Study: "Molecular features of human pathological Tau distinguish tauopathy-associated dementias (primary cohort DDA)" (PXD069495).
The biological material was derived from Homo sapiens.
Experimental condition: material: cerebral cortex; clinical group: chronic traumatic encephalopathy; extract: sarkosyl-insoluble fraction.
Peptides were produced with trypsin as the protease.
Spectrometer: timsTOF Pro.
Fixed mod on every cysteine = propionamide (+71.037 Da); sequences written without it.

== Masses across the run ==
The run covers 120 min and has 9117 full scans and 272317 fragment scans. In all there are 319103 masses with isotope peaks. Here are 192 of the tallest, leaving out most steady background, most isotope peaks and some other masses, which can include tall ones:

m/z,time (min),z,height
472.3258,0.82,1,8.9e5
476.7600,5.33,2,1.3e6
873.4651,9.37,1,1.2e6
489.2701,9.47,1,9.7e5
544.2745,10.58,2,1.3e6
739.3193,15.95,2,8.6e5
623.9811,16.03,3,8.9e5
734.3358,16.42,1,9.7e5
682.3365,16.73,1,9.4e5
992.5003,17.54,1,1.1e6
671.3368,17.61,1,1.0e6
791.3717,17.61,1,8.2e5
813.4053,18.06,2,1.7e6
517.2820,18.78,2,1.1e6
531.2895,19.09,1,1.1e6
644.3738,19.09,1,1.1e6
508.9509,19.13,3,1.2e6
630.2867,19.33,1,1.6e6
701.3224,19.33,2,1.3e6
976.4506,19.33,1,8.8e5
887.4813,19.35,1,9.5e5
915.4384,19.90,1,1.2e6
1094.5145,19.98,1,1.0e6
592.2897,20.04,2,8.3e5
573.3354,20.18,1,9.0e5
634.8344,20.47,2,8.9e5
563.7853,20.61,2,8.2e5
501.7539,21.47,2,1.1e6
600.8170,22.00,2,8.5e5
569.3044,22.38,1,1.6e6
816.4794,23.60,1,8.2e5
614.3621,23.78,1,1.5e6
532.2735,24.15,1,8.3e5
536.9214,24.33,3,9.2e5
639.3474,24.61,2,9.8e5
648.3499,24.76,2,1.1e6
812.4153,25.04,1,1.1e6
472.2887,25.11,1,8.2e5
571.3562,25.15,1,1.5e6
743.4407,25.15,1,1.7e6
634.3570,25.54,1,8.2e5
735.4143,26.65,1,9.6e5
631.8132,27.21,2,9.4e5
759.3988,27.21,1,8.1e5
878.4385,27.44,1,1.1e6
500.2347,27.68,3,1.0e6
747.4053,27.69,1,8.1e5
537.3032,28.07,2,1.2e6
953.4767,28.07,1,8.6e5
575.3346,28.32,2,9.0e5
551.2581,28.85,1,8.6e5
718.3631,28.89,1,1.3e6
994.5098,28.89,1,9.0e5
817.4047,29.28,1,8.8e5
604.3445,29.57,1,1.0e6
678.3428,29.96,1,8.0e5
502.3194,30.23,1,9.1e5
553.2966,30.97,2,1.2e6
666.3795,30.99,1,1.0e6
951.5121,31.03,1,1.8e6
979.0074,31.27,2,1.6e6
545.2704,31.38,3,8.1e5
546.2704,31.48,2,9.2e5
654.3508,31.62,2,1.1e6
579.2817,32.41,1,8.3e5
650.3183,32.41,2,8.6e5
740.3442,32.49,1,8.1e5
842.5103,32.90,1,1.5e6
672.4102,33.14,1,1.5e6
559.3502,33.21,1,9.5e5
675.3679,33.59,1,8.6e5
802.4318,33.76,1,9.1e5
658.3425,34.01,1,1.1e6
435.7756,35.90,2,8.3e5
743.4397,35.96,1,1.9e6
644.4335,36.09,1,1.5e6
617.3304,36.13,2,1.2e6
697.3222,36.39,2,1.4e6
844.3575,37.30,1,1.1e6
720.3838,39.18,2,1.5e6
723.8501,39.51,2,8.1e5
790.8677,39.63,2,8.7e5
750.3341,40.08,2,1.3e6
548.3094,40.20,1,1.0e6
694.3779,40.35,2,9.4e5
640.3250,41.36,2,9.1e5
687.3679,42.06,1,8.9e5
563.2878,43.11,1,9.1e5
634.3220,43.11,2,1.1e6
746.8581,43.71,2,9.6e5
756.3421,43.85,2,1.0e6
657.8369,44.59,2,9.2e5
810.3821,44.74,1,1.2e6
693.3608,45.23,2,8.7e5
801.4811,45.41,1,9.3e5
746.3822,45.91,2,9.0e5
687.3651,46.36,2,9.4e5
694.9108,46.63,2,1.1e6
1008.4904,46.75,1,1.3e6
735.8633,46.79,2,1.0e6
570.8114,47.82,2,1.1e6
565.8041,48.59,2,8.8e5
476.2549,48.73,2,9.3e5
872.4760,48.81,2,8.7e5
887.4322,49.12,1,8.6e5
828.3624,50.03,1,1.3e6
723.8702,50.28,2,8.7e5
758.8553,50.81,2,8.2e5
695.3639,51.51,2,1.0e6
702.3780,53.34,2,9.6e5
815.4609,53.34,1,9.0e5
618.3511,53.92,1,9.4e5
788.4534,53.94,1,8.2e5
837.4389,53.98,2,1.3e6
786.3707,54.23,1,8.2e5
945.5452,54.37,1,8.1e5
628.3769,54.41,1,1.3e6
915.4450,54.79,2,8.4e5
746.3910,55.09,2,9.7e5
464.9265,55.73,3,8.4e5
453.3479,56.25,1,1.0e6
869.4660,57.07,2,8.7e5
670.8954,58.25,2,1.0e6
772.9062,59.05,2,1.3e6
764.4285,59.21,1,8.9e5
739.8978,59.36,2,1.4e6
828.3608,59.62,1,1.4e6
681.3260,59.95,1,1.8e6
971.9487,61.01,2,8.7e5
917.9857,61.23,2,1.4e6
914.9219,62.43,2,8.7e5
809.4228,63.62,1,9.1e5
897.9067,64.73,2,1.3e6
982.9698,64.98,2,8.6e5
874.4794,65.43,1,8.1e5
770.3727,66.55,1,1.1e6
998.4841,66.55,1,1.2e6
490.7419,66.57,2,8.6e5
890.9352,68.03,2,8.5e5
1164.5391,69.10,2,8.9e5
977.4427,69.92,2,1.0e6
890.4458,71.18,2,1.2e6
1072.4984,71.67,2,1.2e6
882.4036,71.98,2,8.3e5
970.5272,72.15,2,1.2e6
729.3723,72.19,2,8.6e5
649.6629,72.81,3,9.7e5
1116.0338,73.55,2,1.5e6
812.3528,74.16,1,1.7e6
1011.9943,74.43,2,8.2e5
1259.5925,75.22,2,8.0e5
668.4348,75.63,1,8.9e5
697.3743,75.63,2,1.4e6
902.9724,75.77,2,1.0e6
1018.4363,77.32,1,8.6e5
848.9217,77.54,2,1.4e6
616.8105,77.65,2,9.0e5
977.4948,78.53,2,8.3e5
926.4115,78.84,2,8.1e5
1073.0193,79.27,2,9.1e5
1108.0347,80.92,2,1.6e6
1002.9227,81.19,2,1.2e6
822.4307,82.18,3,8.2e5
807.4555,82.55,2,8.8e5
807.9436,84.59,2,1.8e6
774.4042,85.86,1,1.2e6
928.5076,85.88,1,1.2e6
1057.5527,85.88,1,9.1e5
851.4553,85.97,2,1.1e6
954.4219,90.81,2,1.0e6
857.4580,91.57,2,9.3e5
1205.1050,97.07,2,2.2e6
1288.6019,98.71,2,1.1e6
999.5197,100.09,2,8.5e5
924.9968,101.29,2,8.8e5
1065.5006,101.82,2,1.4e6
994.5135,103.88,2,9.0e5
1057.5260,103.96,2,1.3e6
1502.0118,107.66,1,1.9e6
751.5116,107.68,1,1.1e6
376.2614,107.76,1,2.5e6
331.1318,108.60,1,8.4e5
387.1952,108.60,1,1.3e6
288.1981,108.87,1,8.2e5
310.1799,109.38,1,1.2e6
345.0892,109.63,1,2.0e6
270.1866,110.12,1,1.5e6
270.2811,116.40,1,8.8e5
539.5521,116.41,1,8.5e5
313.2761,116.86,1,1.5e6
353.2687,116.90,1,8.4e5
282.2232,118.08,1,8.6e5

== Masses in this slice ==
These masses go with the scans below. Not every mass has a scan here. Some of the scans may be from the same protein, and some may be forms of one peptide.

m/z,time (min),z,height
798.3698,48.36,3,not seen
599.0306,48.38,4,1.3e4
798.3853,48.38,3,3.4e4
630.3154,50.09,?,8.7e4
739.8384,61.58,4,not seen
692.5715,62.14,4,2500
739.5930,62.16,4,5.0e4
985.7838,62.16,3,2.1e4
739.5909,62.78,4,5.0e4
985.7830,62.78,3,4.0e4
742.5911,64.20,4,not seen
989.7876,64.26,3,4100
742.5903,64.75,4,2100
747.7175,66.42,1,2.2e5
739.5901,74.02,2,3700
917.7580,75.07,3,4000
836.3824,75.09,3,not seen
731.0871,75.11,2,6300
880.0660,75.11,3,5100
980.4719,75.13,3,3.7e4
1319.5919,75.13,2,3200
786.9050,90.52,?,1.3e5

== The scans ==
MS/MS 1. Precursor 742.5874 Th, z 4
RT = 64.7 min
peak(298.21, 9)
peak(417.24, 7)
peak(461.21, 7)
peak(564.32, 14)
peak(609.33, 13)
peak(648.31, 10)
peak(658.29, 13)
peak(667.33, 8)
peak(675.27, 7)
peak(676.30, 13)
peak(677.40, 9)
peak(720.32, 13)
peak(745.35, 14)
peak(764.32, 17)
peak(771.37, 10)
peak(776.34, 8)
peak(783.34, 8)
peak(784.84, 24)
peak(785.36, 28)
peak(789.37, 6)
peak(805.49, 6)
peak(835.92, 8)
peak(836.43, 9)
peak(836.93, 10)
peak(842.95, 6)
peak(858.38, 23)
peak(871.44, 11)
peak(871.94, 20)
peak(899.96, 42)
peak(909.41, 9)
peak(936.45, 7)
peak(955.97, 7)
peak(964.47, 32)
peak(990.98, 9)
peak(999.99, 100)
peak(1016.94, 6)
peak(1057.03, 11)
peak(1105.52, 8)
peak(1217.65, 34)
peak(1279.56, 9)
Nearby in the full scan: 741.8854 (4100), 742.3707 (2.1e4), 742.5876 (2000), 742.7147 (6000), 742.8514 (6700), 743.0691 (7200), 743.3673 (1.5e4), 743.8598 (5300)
Top hit: (fo)-STLMNTLFNTTFETEEASHHEACVR [doubtful]
Source protein: Septin-8 (SEPTIN8, Q92599), if the peptide is right
Fragment matches: [(648.31, "y5"), (720.32, "y12^2+"), (784.84, "y13^2+"), (858.38, "y14^2+"), (676.30, "b6"), (936.45, "b8"), (658.29, "b6-H2O"), (771.37, "b7-H2O")]

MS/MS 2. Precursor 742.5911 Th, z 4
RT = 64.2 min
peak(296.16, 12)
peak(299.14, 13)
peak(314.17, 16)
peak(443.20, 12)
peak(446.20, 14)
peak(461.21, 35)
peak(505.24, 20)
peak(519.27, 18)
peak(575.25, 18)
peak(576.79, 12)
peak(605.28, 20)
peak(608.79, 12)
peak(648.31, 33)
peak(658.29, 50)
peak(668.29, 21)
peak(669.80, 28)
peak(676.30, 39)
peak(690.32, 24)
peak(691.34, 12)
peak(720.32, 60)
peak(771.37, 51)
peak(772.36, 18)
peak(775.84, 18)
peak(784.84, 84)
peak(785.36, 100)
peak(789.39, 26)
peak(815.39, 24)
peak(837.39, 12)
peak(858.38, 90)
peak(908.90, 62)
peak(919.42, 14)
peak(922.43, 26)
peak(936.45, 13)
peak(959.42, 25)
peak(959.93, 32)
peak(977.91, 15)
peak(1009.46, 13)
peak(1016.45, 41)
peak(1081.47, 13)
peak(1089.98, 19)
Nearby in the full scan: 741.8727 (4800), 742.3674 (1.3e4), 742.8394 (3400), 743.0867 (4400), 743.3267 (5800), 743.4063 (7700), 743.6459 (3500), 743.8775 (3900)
Top hit: (fo)-STLMNTLFNTTFETEEASHHEACVR [leaning]; or S(fo)TLMNTLFNTTFETEEASHHEACVR [doubtful]
Same sequence; the site is what is uncertain.
Source protein: Septin-8 (SEPTIN8, Q92599)
Fragment matches under the best match: [(519.27, "y4"), (648.31, "y5"), (922.43, "y7"), (1009.46, "y8"), (505.24, "y8^2+"), (605.28, "y10^2+"), (669.80, "y11^2+"), (720.32, "y12^2+"), (784.84, "y13^2+"), (858.38, "y14^2+"), (908.90, "y15^2+"), (959.42, "y16^2+"), (1016.45, "y17^2+"), (1089.98, "y18^2+"), (461.21, "b4"), (575.25, "b5"), (676.30, "b6"), (789.39, "b7"), (936.45, "b8"), (775.84, "y13-H2O^2+"), (1081.47, "y18-NH3^2+"), (443.20, "b4-H2O"), (658.29, "b6-H2O"), (771.37, "b7-H2O"), (772.36, "b7-NH3"), (919.42, "b8-NH3"), (959.93, "y16^2+ isotope")]

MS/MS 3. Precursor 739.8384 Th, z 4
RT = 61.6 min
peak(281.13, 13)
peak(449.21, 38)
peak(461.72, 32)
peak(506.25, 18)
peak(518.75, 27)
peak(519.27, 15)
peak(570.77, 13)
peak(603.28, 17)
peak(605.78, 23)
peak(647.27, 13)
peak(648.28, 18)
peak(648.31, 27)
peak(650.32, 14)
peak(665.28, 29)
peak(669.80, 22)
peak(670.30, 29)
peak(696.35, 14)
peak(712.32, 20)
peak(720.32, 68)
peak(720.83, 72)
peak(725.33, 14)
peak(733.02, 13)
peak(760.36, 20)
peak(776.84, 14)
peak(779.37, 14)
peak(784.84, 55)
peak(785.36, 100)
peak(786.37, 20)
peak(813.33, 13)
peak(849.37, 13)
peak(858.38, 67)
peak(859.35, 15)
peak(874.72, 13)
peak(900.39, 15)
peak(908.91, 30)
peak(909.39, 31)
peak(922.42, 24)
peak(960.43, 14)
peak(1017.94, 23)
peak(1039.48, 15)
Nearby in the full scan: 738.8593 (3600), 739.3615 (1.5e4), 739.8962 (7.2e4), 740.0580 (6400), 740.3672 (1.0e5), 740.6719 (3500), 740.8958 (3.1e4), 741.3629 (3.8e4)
Top hit: STLM(ox)N(deam)TLFNTTFETEEASHHEACVR [leaning]; or STLM(ox)NTLFNTTFETEEASHHEACVR with an M+1 precursor [doubtful]
A deamidated peptide is hard to tell from a heavier isotope of the unmodified one.
Source protein: Septin-8 (SEPTIN8, Q92599)
Fragment matches under the best match: [(519.27, "y4"), (648.31, "y5"), (785.36, "y6"), (922.42, "y7"), (461.72, "y7^2+"), (669.80, "y11^2+"), (720.32, "y12^2+"), (784.84, "y13^2+"), (858.38, "y14^2+"), (908.91, "y15^2+"), (449.21, "b4"), (665.28, "b6"), (1039.48, "b9"), (849.37, "y14-H2O^2+"), (900.39, "y15-NH3^2+"), (647.27, "b6-H2O"), (760.36, "b7-H2O"), (670.30, "y11^2+ isotope"), (720.83, "y12^2+ isotope")]

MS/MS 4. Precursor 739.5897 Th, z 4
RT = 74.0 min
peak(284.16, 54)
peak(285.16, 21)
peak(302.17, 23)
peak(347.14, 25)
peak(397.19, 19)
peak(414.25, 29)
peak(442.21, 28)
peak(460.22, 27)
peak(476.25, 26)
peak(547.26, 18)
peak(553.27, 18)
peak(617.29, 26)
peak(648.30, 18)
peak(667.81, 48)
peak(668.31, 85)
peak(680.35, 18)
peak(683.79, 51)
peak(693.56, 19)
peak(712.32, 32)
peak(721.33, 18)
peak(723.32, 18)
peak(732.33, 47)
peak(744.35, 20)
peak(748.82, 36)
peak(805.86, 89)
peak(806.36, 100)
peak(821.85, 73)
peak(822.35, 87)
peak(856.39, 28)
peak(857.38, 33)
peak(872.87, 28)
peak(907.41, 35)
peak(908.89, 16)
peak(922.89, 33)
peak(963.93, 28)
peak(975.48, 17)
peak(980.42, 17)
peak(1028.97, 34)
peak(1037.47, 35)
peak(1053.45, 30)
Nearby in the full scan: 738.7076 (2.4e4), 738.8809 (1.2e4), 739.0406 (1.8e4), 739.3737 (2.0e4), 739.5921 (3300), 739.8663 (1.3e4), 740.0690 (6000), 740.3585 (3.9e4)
Top hit: no reliable match

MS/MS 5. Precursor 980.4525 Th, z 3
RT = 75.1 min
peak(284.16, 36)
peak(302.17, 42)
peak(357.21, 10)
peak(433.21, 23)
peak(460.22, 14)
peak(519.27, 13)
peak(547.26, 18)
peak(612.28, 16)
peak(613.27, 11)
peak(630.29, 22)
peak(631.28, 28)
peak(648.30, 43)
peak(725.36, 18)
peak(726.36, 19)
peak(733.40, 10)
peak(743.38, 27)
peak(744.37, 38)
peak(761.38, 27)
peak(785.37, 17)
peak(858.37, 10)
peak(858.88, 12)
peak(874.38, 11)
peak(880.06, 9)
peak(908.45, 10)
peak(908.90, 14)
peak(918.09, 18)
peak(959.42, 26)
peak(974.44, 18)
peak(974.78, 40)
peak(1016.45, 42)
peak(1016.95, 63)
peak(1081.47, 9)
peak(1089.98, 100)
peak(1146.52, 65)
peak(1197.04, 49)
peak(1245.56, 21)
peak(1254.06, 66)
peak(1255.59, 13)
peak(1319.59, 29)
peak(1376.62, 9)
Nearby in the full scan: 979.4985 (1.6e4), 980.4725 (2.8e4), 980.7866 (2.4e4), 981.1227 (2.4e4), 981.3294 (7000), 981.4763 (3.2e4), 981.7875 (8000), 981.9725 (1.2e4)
Top hit: STLMNTLFNTTFETEEASHHEACVR [confident]
Source protein: Septin-8 (SEPTIN8, Q92599)
Fragment matches: [(519.27, "y4"), (785.37, "y6"), (858.37, "y14^2+"), (908.90, "y15^2+"), (959.42, "y16^2+"), (1016.45, "y17^2+"), (1089.98, "y18^2+"), (1197.04, "y20^2+"), (1254.06, "y21^2+"), (1319.59, "y22^2+"), (880.06, "y22^3+"), (302.17, "b3"), (433.21, "b4"), (547.26, "b5"), (648.30, "b6"), (761.38, "b7"), (908.45, "b8"), (1146.52, "b20^2+"), (1081.47, "y18-NH3^2+"), (1245.56, "y21-NH3^2+"), (284.16, "b3-H2O"), (630.29, "b6-H2O"), (631.28, "b6-NH3"), (743.38, "b7-H2O"), (744.37, "b7-NH3"), (733.40, "a7"), (974.44, "parent-H2O^3+"), (974.78, "parent-NH3^3+"), (460.22, "internal TLMN"), (858.88, "y14^2+ isotope"), (1016.95, "y17^2+ isotope")]

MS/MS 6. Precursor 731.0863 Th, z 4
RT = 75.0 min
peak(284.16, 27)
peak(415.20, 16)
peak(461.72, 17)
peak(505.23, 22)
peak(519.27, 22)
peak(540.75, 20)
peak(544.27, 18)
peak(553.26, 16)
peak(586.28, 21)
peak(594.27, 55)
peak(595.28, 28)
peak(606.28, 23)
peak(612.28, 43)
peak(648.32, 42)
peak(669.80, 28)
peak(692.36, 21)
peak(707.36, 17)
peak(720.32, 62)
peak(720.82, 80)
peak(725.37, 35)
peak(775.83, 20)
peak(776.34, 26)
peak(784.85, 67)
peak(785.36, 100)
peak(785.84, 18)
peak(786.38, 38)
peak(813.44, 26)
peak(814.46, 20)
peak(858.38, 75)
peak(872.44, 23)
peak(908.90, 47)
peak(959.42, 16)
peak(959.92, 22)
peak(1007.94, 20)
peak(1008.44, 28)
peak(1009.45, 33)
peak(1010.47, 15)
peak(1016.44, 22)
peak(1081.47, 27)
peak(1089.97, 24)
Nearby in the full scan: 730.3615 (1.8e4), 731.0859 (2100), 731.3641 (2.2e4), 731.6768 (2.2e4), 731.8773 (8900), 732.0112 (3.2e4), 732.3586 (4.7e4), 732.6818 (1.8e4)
Top hit: STLMNT(-h2o)LFNTTFETEEASHHEACVR [tentative]; or ST(-h2o)LMNTLFNTTFETEEASHHEACVR [doubtful]; or S(-h2o)TLMNTLFNTTFETEEASHHEACVR [doubtful]
Same sequence; the site is what is uncertain.
Source protein: Septin-8 (SEPTIN8, Q92599)
Fragment matches under the best match: [(519.27, "y4"), (648.32, "y5"), (785.36, "y6"), (461.72, "y7^2+"), (1009.45, "y8"), (505.23, "y8^2+"), (540.75, "y9^2+"), (669.80, "y11^2+"), (720.32, "y12^2+"), (784.85, "y13^2+"), (858.38, "y14^2+"), (908.90, "y15^2+"), (606.28, "y15^3+"), (959.42, "y16^2+"), (1016.44, "y17^2+"), (1089.97, "y18^2+"), (775.83, "y13-H2O^2+"), (776.34, "y13-NH3^2+"), (1007.94, "y17-NH3^2+"), (1081.47, "y18-NH3^2+"), (284.16, "b3-H2O"), (415.20, "b4-H2O"), (612.28, "b6-H2O"), (725.37, "b7-H2O"), (872.44, "b8-H2O"), (720.82, "y12^2+ isotope"), (959.92, "y16^2+ isotope"), (1008.44, "y17-NH3^2+ isotope")]

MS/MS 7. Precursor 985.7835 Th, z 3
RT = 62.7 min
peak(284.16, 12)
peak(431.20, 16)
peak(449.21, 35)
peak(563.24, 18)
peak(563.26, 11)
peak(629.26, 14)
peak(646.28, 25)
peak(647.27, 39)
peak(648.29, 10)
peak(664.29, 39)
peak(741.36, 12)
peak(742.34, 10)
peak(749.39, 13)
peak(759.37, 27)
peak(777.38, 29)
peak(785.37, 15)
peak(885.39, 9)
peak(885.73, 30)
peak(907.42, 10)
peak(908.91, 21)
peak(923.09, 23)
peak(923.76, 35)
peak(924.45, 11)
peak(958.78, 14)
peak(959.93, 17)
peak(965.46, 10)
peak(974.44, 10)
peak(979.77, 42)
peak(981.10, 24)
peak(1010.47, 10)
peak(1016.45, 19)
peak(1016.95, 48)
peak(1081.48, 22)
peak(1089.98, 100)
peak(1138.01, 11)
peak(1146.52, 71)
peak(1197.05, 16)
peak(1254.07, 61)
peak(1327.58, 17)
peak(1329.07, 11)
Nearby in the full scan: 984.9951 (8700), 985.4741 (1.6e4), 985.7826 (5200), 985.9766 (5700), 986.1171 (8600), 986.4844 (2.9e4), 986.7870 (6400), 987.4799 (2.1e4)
Compared with scan 5, the neutral mass is about 15.99 Da heavier. Shared peaks include scan 5's y6, y15^2+, y17^2+, y18^2+, y20^2+ and y21^2+. Moved by the same mass: that scan's b4 to 449.21, b5 to 563.24, b6 to 664.29, b7 to 777.38, b8 to 924.45.
Top hit: STLM(ox)NTLFNTTFETEEASHHEACVR [fairly confident]
Source protein: Septin-8 (SEPTIN8, Q92599)
Fragment matches: [(785.37, "y6"), (908.91, "y15^2+"), (1016.45, "y17^2+"), (1089.98, "y18^2+"), (1146.52, "y19^2+"), (1197.05, "y20^2+"), (1254.07, "y21^2+"), (1327.58, "y22^2+"), (885.39, "y22^3+"), (923.09, "y23^3+"), (449.21, "b4"), (563.24, "b5"), (664.29, "b6"), (777.38, "b7"), (924.45, "b8"), (1138.01, "y19-NH3^2+"), (284.16, "b3-H2O"), (431.20, "b4-H2O"), (646.28, "b6-H2O"), (647.27, "b6-NH3"), (759.37, "b7-H2O"), (907.42, "b8-NH3"), (749.39, "a7"), (979.77, "parent-H2O^3+")]

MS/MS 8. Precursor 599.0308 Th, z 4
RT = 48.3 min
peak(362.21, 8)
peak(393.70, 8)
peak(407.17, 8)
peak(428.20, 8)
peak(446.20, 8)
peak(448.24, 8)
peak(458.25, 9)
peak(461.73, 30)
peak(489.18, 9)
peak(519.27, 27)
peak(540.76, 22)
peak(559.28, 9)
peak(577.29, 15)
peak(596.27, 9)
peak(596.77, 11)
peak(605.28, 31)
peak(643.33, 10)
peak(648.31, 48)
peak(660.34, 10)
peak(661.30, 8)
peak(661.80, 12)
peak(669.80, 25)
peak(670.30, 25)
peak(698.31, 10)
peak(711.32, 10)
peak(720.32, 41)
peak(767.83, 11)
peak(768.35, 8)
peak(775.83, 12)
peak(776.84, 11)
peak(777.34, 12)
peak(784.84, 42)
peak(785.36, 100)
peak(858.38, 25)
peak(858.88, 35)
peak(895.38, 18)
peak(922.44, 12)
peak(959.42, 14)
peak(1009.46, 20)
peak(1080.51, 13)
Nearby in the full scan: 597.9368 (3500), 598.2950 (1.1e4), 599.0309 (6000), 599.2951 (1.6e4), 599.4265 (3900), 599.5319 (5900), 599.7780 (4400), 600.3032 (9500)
Compared with scan 5, this peptide measures about 546.24 Da lighter. The peaks in common include that scan's y4, y6, y14^2+ and y16^2+. Moved by the same mass: that scan's b8 to 362.21 (b3 here).
Top hit: TLFNTTFETEEASHHEACVR [confident]
Source protein: Septin-8 (SEPTIN8, Q92599)
Fragment matches: [(448.24, "y3"), (519.27, "y4"), (648.31, "y5"), (785.36, "y6"), (922.44, "y7"), (461.73, "y7^2+"), (1009.46, "y8"), (1080.51, "y9"), (540.76, "y9^2+"), (605.28, "y10^2+"), (669.80, "y11^2+"), (720.32, "y12^2+"), (784.84, "y13^2+"), (858.38, "y14^2+"), (959.42, "y16^2+"), (362.21, "b3"), (577.29, "b5"), (768.35, "y6-NH3"), (596.27, "y10-H2O^2+"), (711.32, "y12-H2O^2+"), (775.83, "y13-H2O^2+"), (458.25, "b4-H2O"), (559.28, "b5-H2O"), (660.34, "b6-H2O"), (489.18, "internal ETEE"), (596.77, "y10-H2O^2+ isotope"), (670.30, "y11^2+ isotope"), (858.88, "y14^2+ isotope")]

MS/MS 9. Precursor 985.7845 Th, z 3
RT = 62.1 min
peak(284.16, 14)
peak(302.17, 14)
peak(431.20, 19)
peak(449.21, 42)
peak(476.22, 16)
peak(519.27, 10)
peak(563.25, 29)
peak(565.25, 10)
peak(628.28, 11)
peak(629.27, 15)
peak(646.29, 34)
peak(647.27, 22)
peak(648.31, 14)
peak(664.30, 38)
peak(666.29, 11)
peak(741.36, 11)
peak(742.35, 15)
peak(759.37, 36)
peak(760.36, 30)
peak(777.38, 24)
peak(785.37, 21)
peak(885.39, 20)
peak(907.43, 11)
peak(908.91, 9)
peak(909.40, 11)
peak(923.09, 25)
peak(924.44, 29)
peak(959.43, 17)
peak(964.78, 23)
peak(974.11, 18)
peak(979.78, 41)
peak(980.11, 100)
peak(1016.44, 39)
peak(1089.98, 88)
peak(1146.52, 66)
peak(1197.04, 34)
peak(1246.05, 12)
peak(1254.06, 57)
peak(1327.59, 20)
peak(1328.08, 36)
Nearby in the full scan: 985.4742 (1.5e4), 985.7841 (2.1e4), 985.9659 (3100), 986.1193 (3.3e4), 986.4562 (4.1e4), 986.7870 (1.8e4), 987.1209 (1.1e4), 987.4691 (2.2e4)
Same precursor as scan 7. Shared peaks include scan 7's y17^2+, y18^2+, y19^2+, y20^2+, y21^2+, y22^2+, y22^3+ and y23^3+.
Top hit: STLM(ox)NTLFNTTFETEEASHHEACVR [fairly confident]
Source protein: Septin-8 (SEPTIN8, Q92599)
Fragment matches: [(519.27, "y4"), (648.31, "y5"), (785.37, "y6"), (908.91, "y15^2+"), (959.43, "y16^2+"), (1016.44, "y17^2+"), (1089.98, "y18^2+"), (1146.52, "y19^2+"), (1197.04, "y20^2+"), (1254.06, "y21^2+"), (1327.59, "y22^2+"), (885.39, "y22^3+"), (923.09, "y23^3+"), (302.17, "b3"), (449.21, "b4"), (563.25, "b5"), (664.30, "b6"), (777.38, "b7"), (924.44, "b8"), (284.16, "b3-H2O"), (431.20, "b4-H2O"), (646.29, "b6-H2O"), (647.27, "b6-NH3"), (759.37, "b7-H2O"), (760.36, "b7-NH3"), (907.43, "b8-NH3"), (1246.05, "b22-NH3^2+"), (979.78, "parent-H2O^3+"), (980.11, "parent-NH3^3+"), (476.22, "internal TLM(ox)N"), (909.40, "y15^2+ isotope"), (1328.08, "y22^2+ isotope")]

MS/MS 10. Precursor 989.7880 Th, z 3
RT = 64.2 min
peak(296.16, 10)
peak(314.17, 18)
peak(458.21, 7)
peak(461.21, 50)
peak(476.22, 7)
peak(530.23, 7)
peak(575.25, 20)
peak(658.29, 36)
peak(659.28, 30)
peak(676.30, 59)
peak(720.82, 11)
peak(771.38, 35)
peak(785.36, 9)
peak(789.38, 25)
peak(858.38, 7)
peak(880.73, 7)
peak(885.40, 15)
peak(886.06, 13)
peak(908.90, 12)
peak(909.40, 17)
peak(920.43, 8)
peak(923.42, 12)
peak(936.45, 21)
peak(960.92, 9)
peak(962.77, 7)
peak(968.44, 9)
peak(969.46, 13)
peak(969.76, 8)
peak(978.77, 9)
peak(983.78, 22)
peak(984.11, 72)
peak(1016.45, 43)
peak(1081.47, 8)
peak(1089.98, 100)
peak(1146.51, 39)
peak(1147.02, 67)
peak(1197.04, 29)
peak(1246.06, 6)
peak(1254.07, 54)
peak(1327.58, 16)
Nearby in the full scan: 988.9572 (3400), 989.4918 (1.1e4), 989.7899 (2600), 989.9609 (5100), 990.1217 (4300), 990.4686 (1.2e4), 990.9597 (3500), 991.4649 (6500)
Top hit: (fo)-STLMNTLFNTTFETEEASHHEACVR [tentative]
Source protein: Septin-8 (SEPTIN8, Q92599), if the peptide is right
Fragment matches: [(858.38, "y14^2+"), (908.90, "y15^2+"), (1016.45, "y17^2+"), (1089.98, "y18^2+"), (1146.51, "y19^2+"), (1197.04, "y20^2+"), (1254.07, "y21^2+"), (461.21, "b4"), (575.25, "b5"), (676.30, "b6"), (789.38, "b7"), (936.45, "b8"), (1081.47, "y18-NH3^2+"), (658.29, "b6-H2O"), (659.28, "b6-NH3"), (771.38, "b7-H2O"), (983.78, "parent-H2O^3+"), (984.11, "parent-NH3^3+"), (909.40, "y15^2+ isotope"), (1147.02, "y19^2+ isotope")]

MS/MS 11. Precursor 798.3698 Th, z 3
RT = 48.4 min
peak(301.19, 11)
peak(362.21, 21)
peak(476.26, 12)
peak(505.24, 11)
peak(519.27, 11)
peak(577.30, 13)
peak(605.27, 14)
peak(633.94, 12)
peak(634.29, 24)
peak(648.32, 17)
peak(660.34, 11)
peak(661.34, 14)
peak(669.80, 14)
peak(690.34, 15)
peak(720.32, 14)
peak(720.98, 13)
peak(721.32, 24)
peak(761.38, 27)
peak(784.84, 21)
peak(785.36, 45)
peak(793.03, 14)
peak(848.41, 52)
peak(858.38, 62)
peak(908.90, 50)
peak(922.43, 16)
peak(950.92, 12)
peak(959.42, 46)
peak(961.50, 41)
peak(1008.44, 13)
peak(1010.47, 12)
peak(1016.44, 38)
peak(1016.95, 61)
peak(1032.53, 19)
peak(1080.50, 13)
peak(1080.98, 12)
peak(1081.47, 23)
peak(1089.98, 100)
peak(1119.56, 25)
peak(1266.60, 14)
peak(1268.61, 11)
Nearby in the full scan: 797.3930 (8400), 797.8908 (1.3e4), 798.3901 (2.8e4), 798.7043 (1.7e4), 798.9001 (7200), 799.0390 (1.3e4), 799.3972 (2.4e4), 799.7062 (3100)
Same neutral mass as scan 8, at another charge and at about the same time. Recurring here: that scan's y7, y9, y10^2+, y11^2+, y12^2+, y13^2+, y14^2+ and y16^2+.
Top hit: TLFNTTFETEEASHHEACVR [confident]
Source protein: Septin-8 (SEPTIN8, Q92599)
Fragment matches: [(519.27, "y4"), (648.32, "y5"), (922.43, "y7"), (505.24, "y8^2+"), (1080.50, "y9"), (605.27, "y10^2+"), (669.80, "y11^2+"), (720.32, "y12^2+"), (784.84, "y13^2+"), (858.38, "y14^2+"), (908.90, "y15^2+"), (959.42, "y16^2+"), (1016.44, "y17^2+"), (1089.98, "y18^2+"), (362.21, "b3"), (476.26, "b4"), (577.30, "b5"), (1080.98, "y18-H2O^2+"), (1081.47, "y18-NH3^2+"), (660.34, "b6-H2O"), (1016.95, "y17^2+ isotope")]

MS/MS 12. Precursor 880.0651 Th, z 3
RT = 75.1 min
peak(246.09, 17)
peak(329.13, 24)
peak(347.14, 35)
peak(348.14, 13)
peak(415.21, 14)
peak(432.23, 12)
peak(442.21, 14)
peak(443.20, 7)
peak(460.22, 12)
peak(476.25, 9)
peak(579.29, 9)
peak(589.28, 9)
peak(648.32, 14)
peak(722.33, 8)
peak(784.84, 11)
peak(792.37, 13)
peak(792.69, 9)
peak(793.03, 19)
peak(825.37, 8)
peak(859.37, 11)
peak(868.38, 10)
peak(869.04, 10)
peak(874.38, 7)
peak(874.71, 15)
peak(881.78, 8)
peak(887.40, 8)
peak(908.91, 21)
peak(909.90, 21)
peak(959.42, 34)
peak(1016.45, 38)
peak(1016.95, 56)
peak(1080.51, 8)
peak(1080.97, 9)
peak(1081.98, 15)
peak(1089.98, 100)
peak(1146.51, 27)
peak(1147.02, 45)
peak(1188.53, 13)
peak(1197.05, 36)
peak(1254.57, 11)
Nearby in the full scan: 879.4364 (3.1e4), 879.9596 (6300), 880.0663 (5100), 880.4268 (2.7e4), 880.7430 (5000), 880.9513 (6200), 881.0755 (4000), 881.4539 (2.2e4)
Against scan 8, the neutral mass is about 245.08 Da heavier. Shared peaks include scan 8's y5, y9, y13^2+ and y16^2+.
Top hit: MNTLFNTTFETEEASHHEACVR [fairly confident]
Source protein: Septin-8 (SEPTIN8, Q92599)
Fragment matches: [(648.32, "y5"), (1080.51, "y9"), (784.84, "y13^2+"), (908.91, "y15^2+"), (959.42, "y16^2+"), (1016.45, "y17^2+"), (1089.98, "y18^2+"), (1146.51, "y19^2+"), (1197.05, "y20^2+"), (246.09, "b2"), (347.14, "b3"), (460.22, "b4"), (1080.97, "y18-H2O^2+"), (1188.53, "y20-NH3^2+"), (329.13, "b3-H2O"), (442.21, "b4-H2O"), (443.20, "b4-NH3"), (589.28, "b5-H2O"), (432.23, "a4"), (874.38, "parent-NH3^3+"), (874.71, "parent-NH3^3+ isotope"), (1016.95, "y17^2+ isotope")]

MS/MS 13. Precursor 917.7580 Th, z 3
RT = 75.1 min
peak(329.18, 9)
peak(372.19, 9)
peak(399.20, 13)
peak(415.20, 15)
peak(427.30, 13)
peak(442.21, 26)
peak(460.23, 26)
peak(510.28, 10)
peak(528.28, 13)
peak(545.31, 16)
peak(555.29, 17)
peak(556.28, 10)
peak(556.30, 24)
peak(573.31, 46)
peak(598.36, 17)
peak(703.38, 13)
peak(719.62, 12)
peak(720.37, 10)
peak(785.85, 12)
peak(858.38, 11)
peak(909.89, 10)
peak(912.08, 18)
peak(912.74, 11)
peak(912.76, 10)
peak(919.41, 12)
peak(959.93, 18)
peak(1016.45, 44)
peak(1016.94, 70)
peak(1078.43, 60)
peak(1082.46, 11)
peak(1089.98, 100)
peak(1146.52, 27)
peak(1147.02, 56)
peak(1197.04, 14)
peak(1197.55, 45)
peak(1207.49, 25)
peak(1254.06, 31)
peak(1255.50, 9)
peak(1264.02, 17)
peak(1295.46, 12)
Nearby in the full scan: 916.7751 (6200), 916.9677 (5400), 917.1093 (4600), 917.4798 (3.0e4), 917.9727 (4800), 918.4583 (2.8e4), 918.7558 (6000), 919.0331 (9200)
Against scan 12, the neutral mass is about 113.08 Da heavier. The peaks in common include that scan's y17^2+, y18^2+, y19^2+ and y20^2+. Moved by the same mass: that scan's b3 to 460.23 (b4 here), b4 to 573.31 (b5 here).
Top hit: LMNTLFNTTFETEEASHHEACVR [fairly confident]
Source protein: Septin-8 (SEPTIN8, Q92599)
Fragment matches: [(858.38, "y14^2+"), (1016.45, "y17^2+"), (1089.98, "y18^2+"), (1146.52, "y19^2+"), (1197.04, "y20^2+"), (1254.06, "y21^2+"), (460.23, "b4"), (573.31, "b5"), (720.37, "b6"), (442.21, "b4-H2O"), (555.29, "b5-H2O"), (556.28, "b5-NH3"), (545.31, "a5"), (912.08, "parent-NH3^3+"), (329.18, "internal NTL"), (1016.94, "y17^2+ isotope"), (1147.02, "y19^2+ isotope")]

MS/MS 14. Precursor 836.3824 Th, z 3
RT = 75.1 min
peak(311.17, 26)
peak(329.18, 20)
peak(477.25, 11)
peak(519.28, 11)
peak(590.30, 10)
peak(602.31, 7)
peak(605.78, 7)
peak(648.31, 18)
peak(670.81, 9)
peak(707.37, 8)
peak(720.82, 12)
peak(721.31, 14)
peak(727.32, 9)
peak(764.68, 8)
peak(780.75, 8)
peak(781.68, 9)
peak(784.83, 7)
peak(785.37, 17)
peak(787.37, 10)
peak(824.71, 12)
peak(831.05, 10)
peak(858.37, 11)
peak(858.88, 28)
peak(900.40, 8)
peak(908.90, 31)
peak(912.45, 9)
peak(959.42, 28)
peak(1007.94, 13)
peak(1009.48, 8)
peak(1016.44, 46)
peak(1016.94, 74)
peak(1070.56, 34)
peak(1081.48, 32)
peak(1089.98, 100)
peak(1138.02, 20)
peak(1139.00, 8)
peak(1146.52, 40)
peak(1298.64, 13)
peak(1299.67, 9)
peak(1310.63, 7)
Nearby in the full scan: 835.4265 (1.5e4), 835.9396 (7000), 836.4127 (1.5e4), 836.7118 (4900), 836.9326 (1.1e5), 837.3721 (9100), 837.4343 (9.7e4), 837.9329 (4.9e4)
Relative to scan 8, this peptide measures about 114.03 Da heavier. Shared peaks include that scan's y4, y5, y6, y8, y13^2+, y14^2+ and y16^2+.
Top hit: NTLFNTTFETEEASHHEACVR [confident]
Source protein: Septin-8 (SEPTIN8, Q92599)
Fragment matches: [(519.28, "y4"), (648.31, "y5"), (785.37, "y6"), (1009.48, "y8"), (784.83, "y13^2+"), (858.37, "y14^2+"), (908.90, "y15^2+"), (959.42, "y16^2+"), (1016.44, "y17^2+"), (1089.98, "y18^2+"), (1146.52, "y19^2+"), (764.68, "y19^3+"), (329.18, "b3"), (590.30, "b5"), (900.40, "y15-NH3^2+"), (1007.94, "y17-NH3^2+"), (1081.48, "y18-NH3^2+"), (1138.02, "y19-NH3^2+"), (311.17, "b3-H2O"), (1016.94, "y17^2+ isotope")]

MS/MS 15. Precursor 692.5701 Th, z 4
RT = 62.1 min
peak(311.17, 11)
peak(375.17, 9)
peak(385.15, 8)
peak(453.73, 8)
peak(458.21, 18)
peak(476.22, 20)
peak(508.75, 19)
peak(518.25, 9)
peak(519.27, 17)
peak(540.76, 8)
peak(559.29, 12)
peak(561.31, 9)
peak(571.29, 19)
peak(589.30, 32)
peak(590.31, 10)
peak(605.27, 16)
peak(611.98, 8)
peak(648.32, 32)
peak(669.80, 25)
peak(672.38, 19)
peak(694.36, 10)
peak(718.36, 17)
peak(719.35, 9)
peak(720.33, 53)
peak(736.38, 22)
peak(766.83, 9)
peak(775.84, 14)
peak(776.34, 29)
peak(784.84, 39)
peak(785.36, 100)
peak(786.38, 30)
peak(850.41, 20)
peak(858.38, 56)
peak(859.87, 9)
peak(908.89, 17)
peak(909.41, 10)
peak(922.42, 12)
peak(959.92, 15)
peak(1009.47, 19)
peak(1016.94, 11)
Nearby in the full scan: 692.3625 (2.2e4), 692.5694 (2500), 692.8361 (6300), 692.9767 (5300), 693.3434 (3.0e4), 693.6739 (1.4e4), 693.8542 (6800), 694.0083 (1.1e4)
Compared with scan 13, this peptide measures about 16.00 Da heavier. Shared peaks include that scan's y14^2+. Shifted by that mass: scan 13's b4 to 476.22, b5 to 589.30, b6 to 736.38.
Top hit: LM(ox)NTLFNTTFETEEASHHEACVR [confident]
Source protein: Septin-8 (SEPTIN8, Q92599)
Fragment matches: [(519.27, "y4"), (648.32, "y5"), (922.42, "y7"), (1009.47, "y8"), (540.76, "y9^2+"), (605.27, "y10^2+"), (669.80, "y11^2+"), (720.33, "y12^2+"), (784.84, "y13^2+"), (858.38, "y14^2+"), (908.89, "y15^2+"), (375.17, "b3"), (476.22, "b4"), (589.30, "b5"), (736.38, "b6"), (850.41, "b7"), (775.84, "y13-H2O^2+"), (311.17, "b3-CH4SO"), (458.21, "b4-H2O"), (571.29, "b5-H2O"), (718.36, "b6-H2O"), (719.35, "b6-NH3"), (561.31, "a5")]

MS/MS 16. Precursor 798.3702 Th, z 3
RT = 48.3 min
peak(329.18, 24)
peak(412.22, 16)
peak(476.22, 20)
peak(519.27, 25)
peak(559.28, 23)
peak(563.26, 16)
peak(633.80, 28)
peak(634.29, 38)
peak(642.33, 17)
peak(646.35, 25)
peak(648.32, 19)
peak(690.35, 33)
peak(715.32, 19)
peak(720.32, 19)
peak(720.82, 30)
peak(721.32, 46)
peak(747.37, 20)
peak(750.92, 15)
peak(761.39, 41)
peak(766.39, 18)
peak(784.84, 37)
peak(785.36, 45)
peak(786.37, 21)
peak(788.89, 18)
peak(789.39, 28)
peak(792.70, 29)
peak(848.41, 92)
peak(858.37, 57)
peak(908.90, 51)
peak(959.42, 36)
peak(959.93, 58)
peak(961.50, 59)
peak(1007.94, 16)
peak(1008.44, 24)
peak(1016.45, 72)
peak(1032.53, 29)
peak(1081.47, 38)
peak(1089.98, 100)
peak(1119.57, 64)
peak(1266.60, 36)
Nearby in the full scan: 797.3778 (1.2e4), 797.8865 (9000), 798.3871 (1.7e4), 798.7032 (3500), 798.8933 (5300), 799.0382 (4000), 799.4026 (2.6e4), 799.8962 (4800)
The same precursor as scan 11 and at about the same time. Recurring here: scan 11's y5, y12^2+, y13^2+, y14^2+, y15^2+, y16^2+, y17^2+ and y18^2+.
Top hit: TLFNTTFETEEASHHEACVR [confident]
Source protein: Septin-8 (SEPTIN8, Q92599)
Fragment matches: [(519.27, "y4"), (648.32, "y5"), (785.36, "y6"), (720.32, "y12^2+"), (784.84, "y13^2+"), (858.37, "y14^2+"), (908.90, "y15^2+"), (959.42, "y16^2+"), (1016.45, "y17^2+"), (1089.98, "y18^2+"), (1007.94, "y17-NH3^2+"), (1081.47, "y18-NH3^2+"), (559.28, "b5-H2O"), (792.70, "parent-NH3^3+"), (959.93, "y16^2+ isotope"), (1008.44, "y17-NH3^2+ isotope")]

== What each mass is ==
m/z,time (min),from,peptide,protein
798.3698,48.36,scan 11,TLFNTTFETEEASHHEACVR,SEPTIN8
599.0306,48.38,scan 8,TLFNTTFETEEASHHEACVR,SEPTIN8
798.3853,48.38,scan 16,TLFNTTFETEEASHHEACVR,SEPTIN8
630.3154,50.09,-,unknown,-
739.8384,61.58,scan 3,STLM(ox)N(deam)TLFNTTFETEEASHHEACVR (uncertain),SEPTIN8
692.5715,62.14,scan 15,LM(ox)NTLFNTTFETEEASHHEACVR,SEPTIN8
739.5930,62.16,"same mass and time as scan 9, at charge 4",STLM(ox)NTLFNTTFETEEASHHEACVR,SEPTIN8
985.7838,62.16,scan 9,STLM(ox)NTLFNTTFETEEASHHEACVR,SEPTIN8
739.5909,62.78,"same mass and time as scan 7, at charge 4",STLM(ox)NTLFNTTFETEEASHHEACVR,SEPTIN8
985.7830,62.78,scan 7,STLM(ox)NTLFNTTFETEEASHHEACVR,SEPTIN8
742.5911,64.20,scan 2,(fo)-STLMNTLFNTTFETEEASHHEACVR (site uncertain),SEPTIN8
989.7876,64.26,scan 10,(fo)-STLMNTLFNTTFETEEASHHEACVR (only a guess),"SEPTIN8, if the peptide is right"
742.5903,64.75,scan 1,(fo)-STLMNTLFNTTFETEEASHHEACVR (only a guess),"SEPTIN8, if the peptide is right"
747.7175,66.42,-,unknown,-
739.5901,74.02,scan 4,unknown,-
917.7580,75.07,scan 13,LMNTLFNTTFETEEASHHEACVR,SEPTIN8
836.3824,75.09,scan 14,NTLFNTTFETEEASHHEACVR,SEPTIN8
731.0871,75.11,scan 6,STLMNT(-h2o)LFNTTFETEEASHHEACVR (site uncertain),SEPTIN8
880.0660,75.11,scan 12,MNTLFNTTFETEEASHHEACVR,SEPTIN8
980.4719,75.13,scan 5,STLMNTLFNTTFETEEASHHEACVR,SEPTIN8
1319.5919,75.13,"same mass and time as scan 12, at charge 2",MNTLFNTTFETEEASHHEACVR,SEPTIN8
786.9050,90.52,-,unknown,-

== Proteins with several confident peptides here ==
- Scans 2, 3, 5, 6, 7, 8, 9, 11, 12, 13, 14, 15 and 16: 5 peptides of Septin-8 (SEPTIN8, Q92599). These scans cover residues 58-82 of its 483 residues. Scans 1 and 10 may belong here too.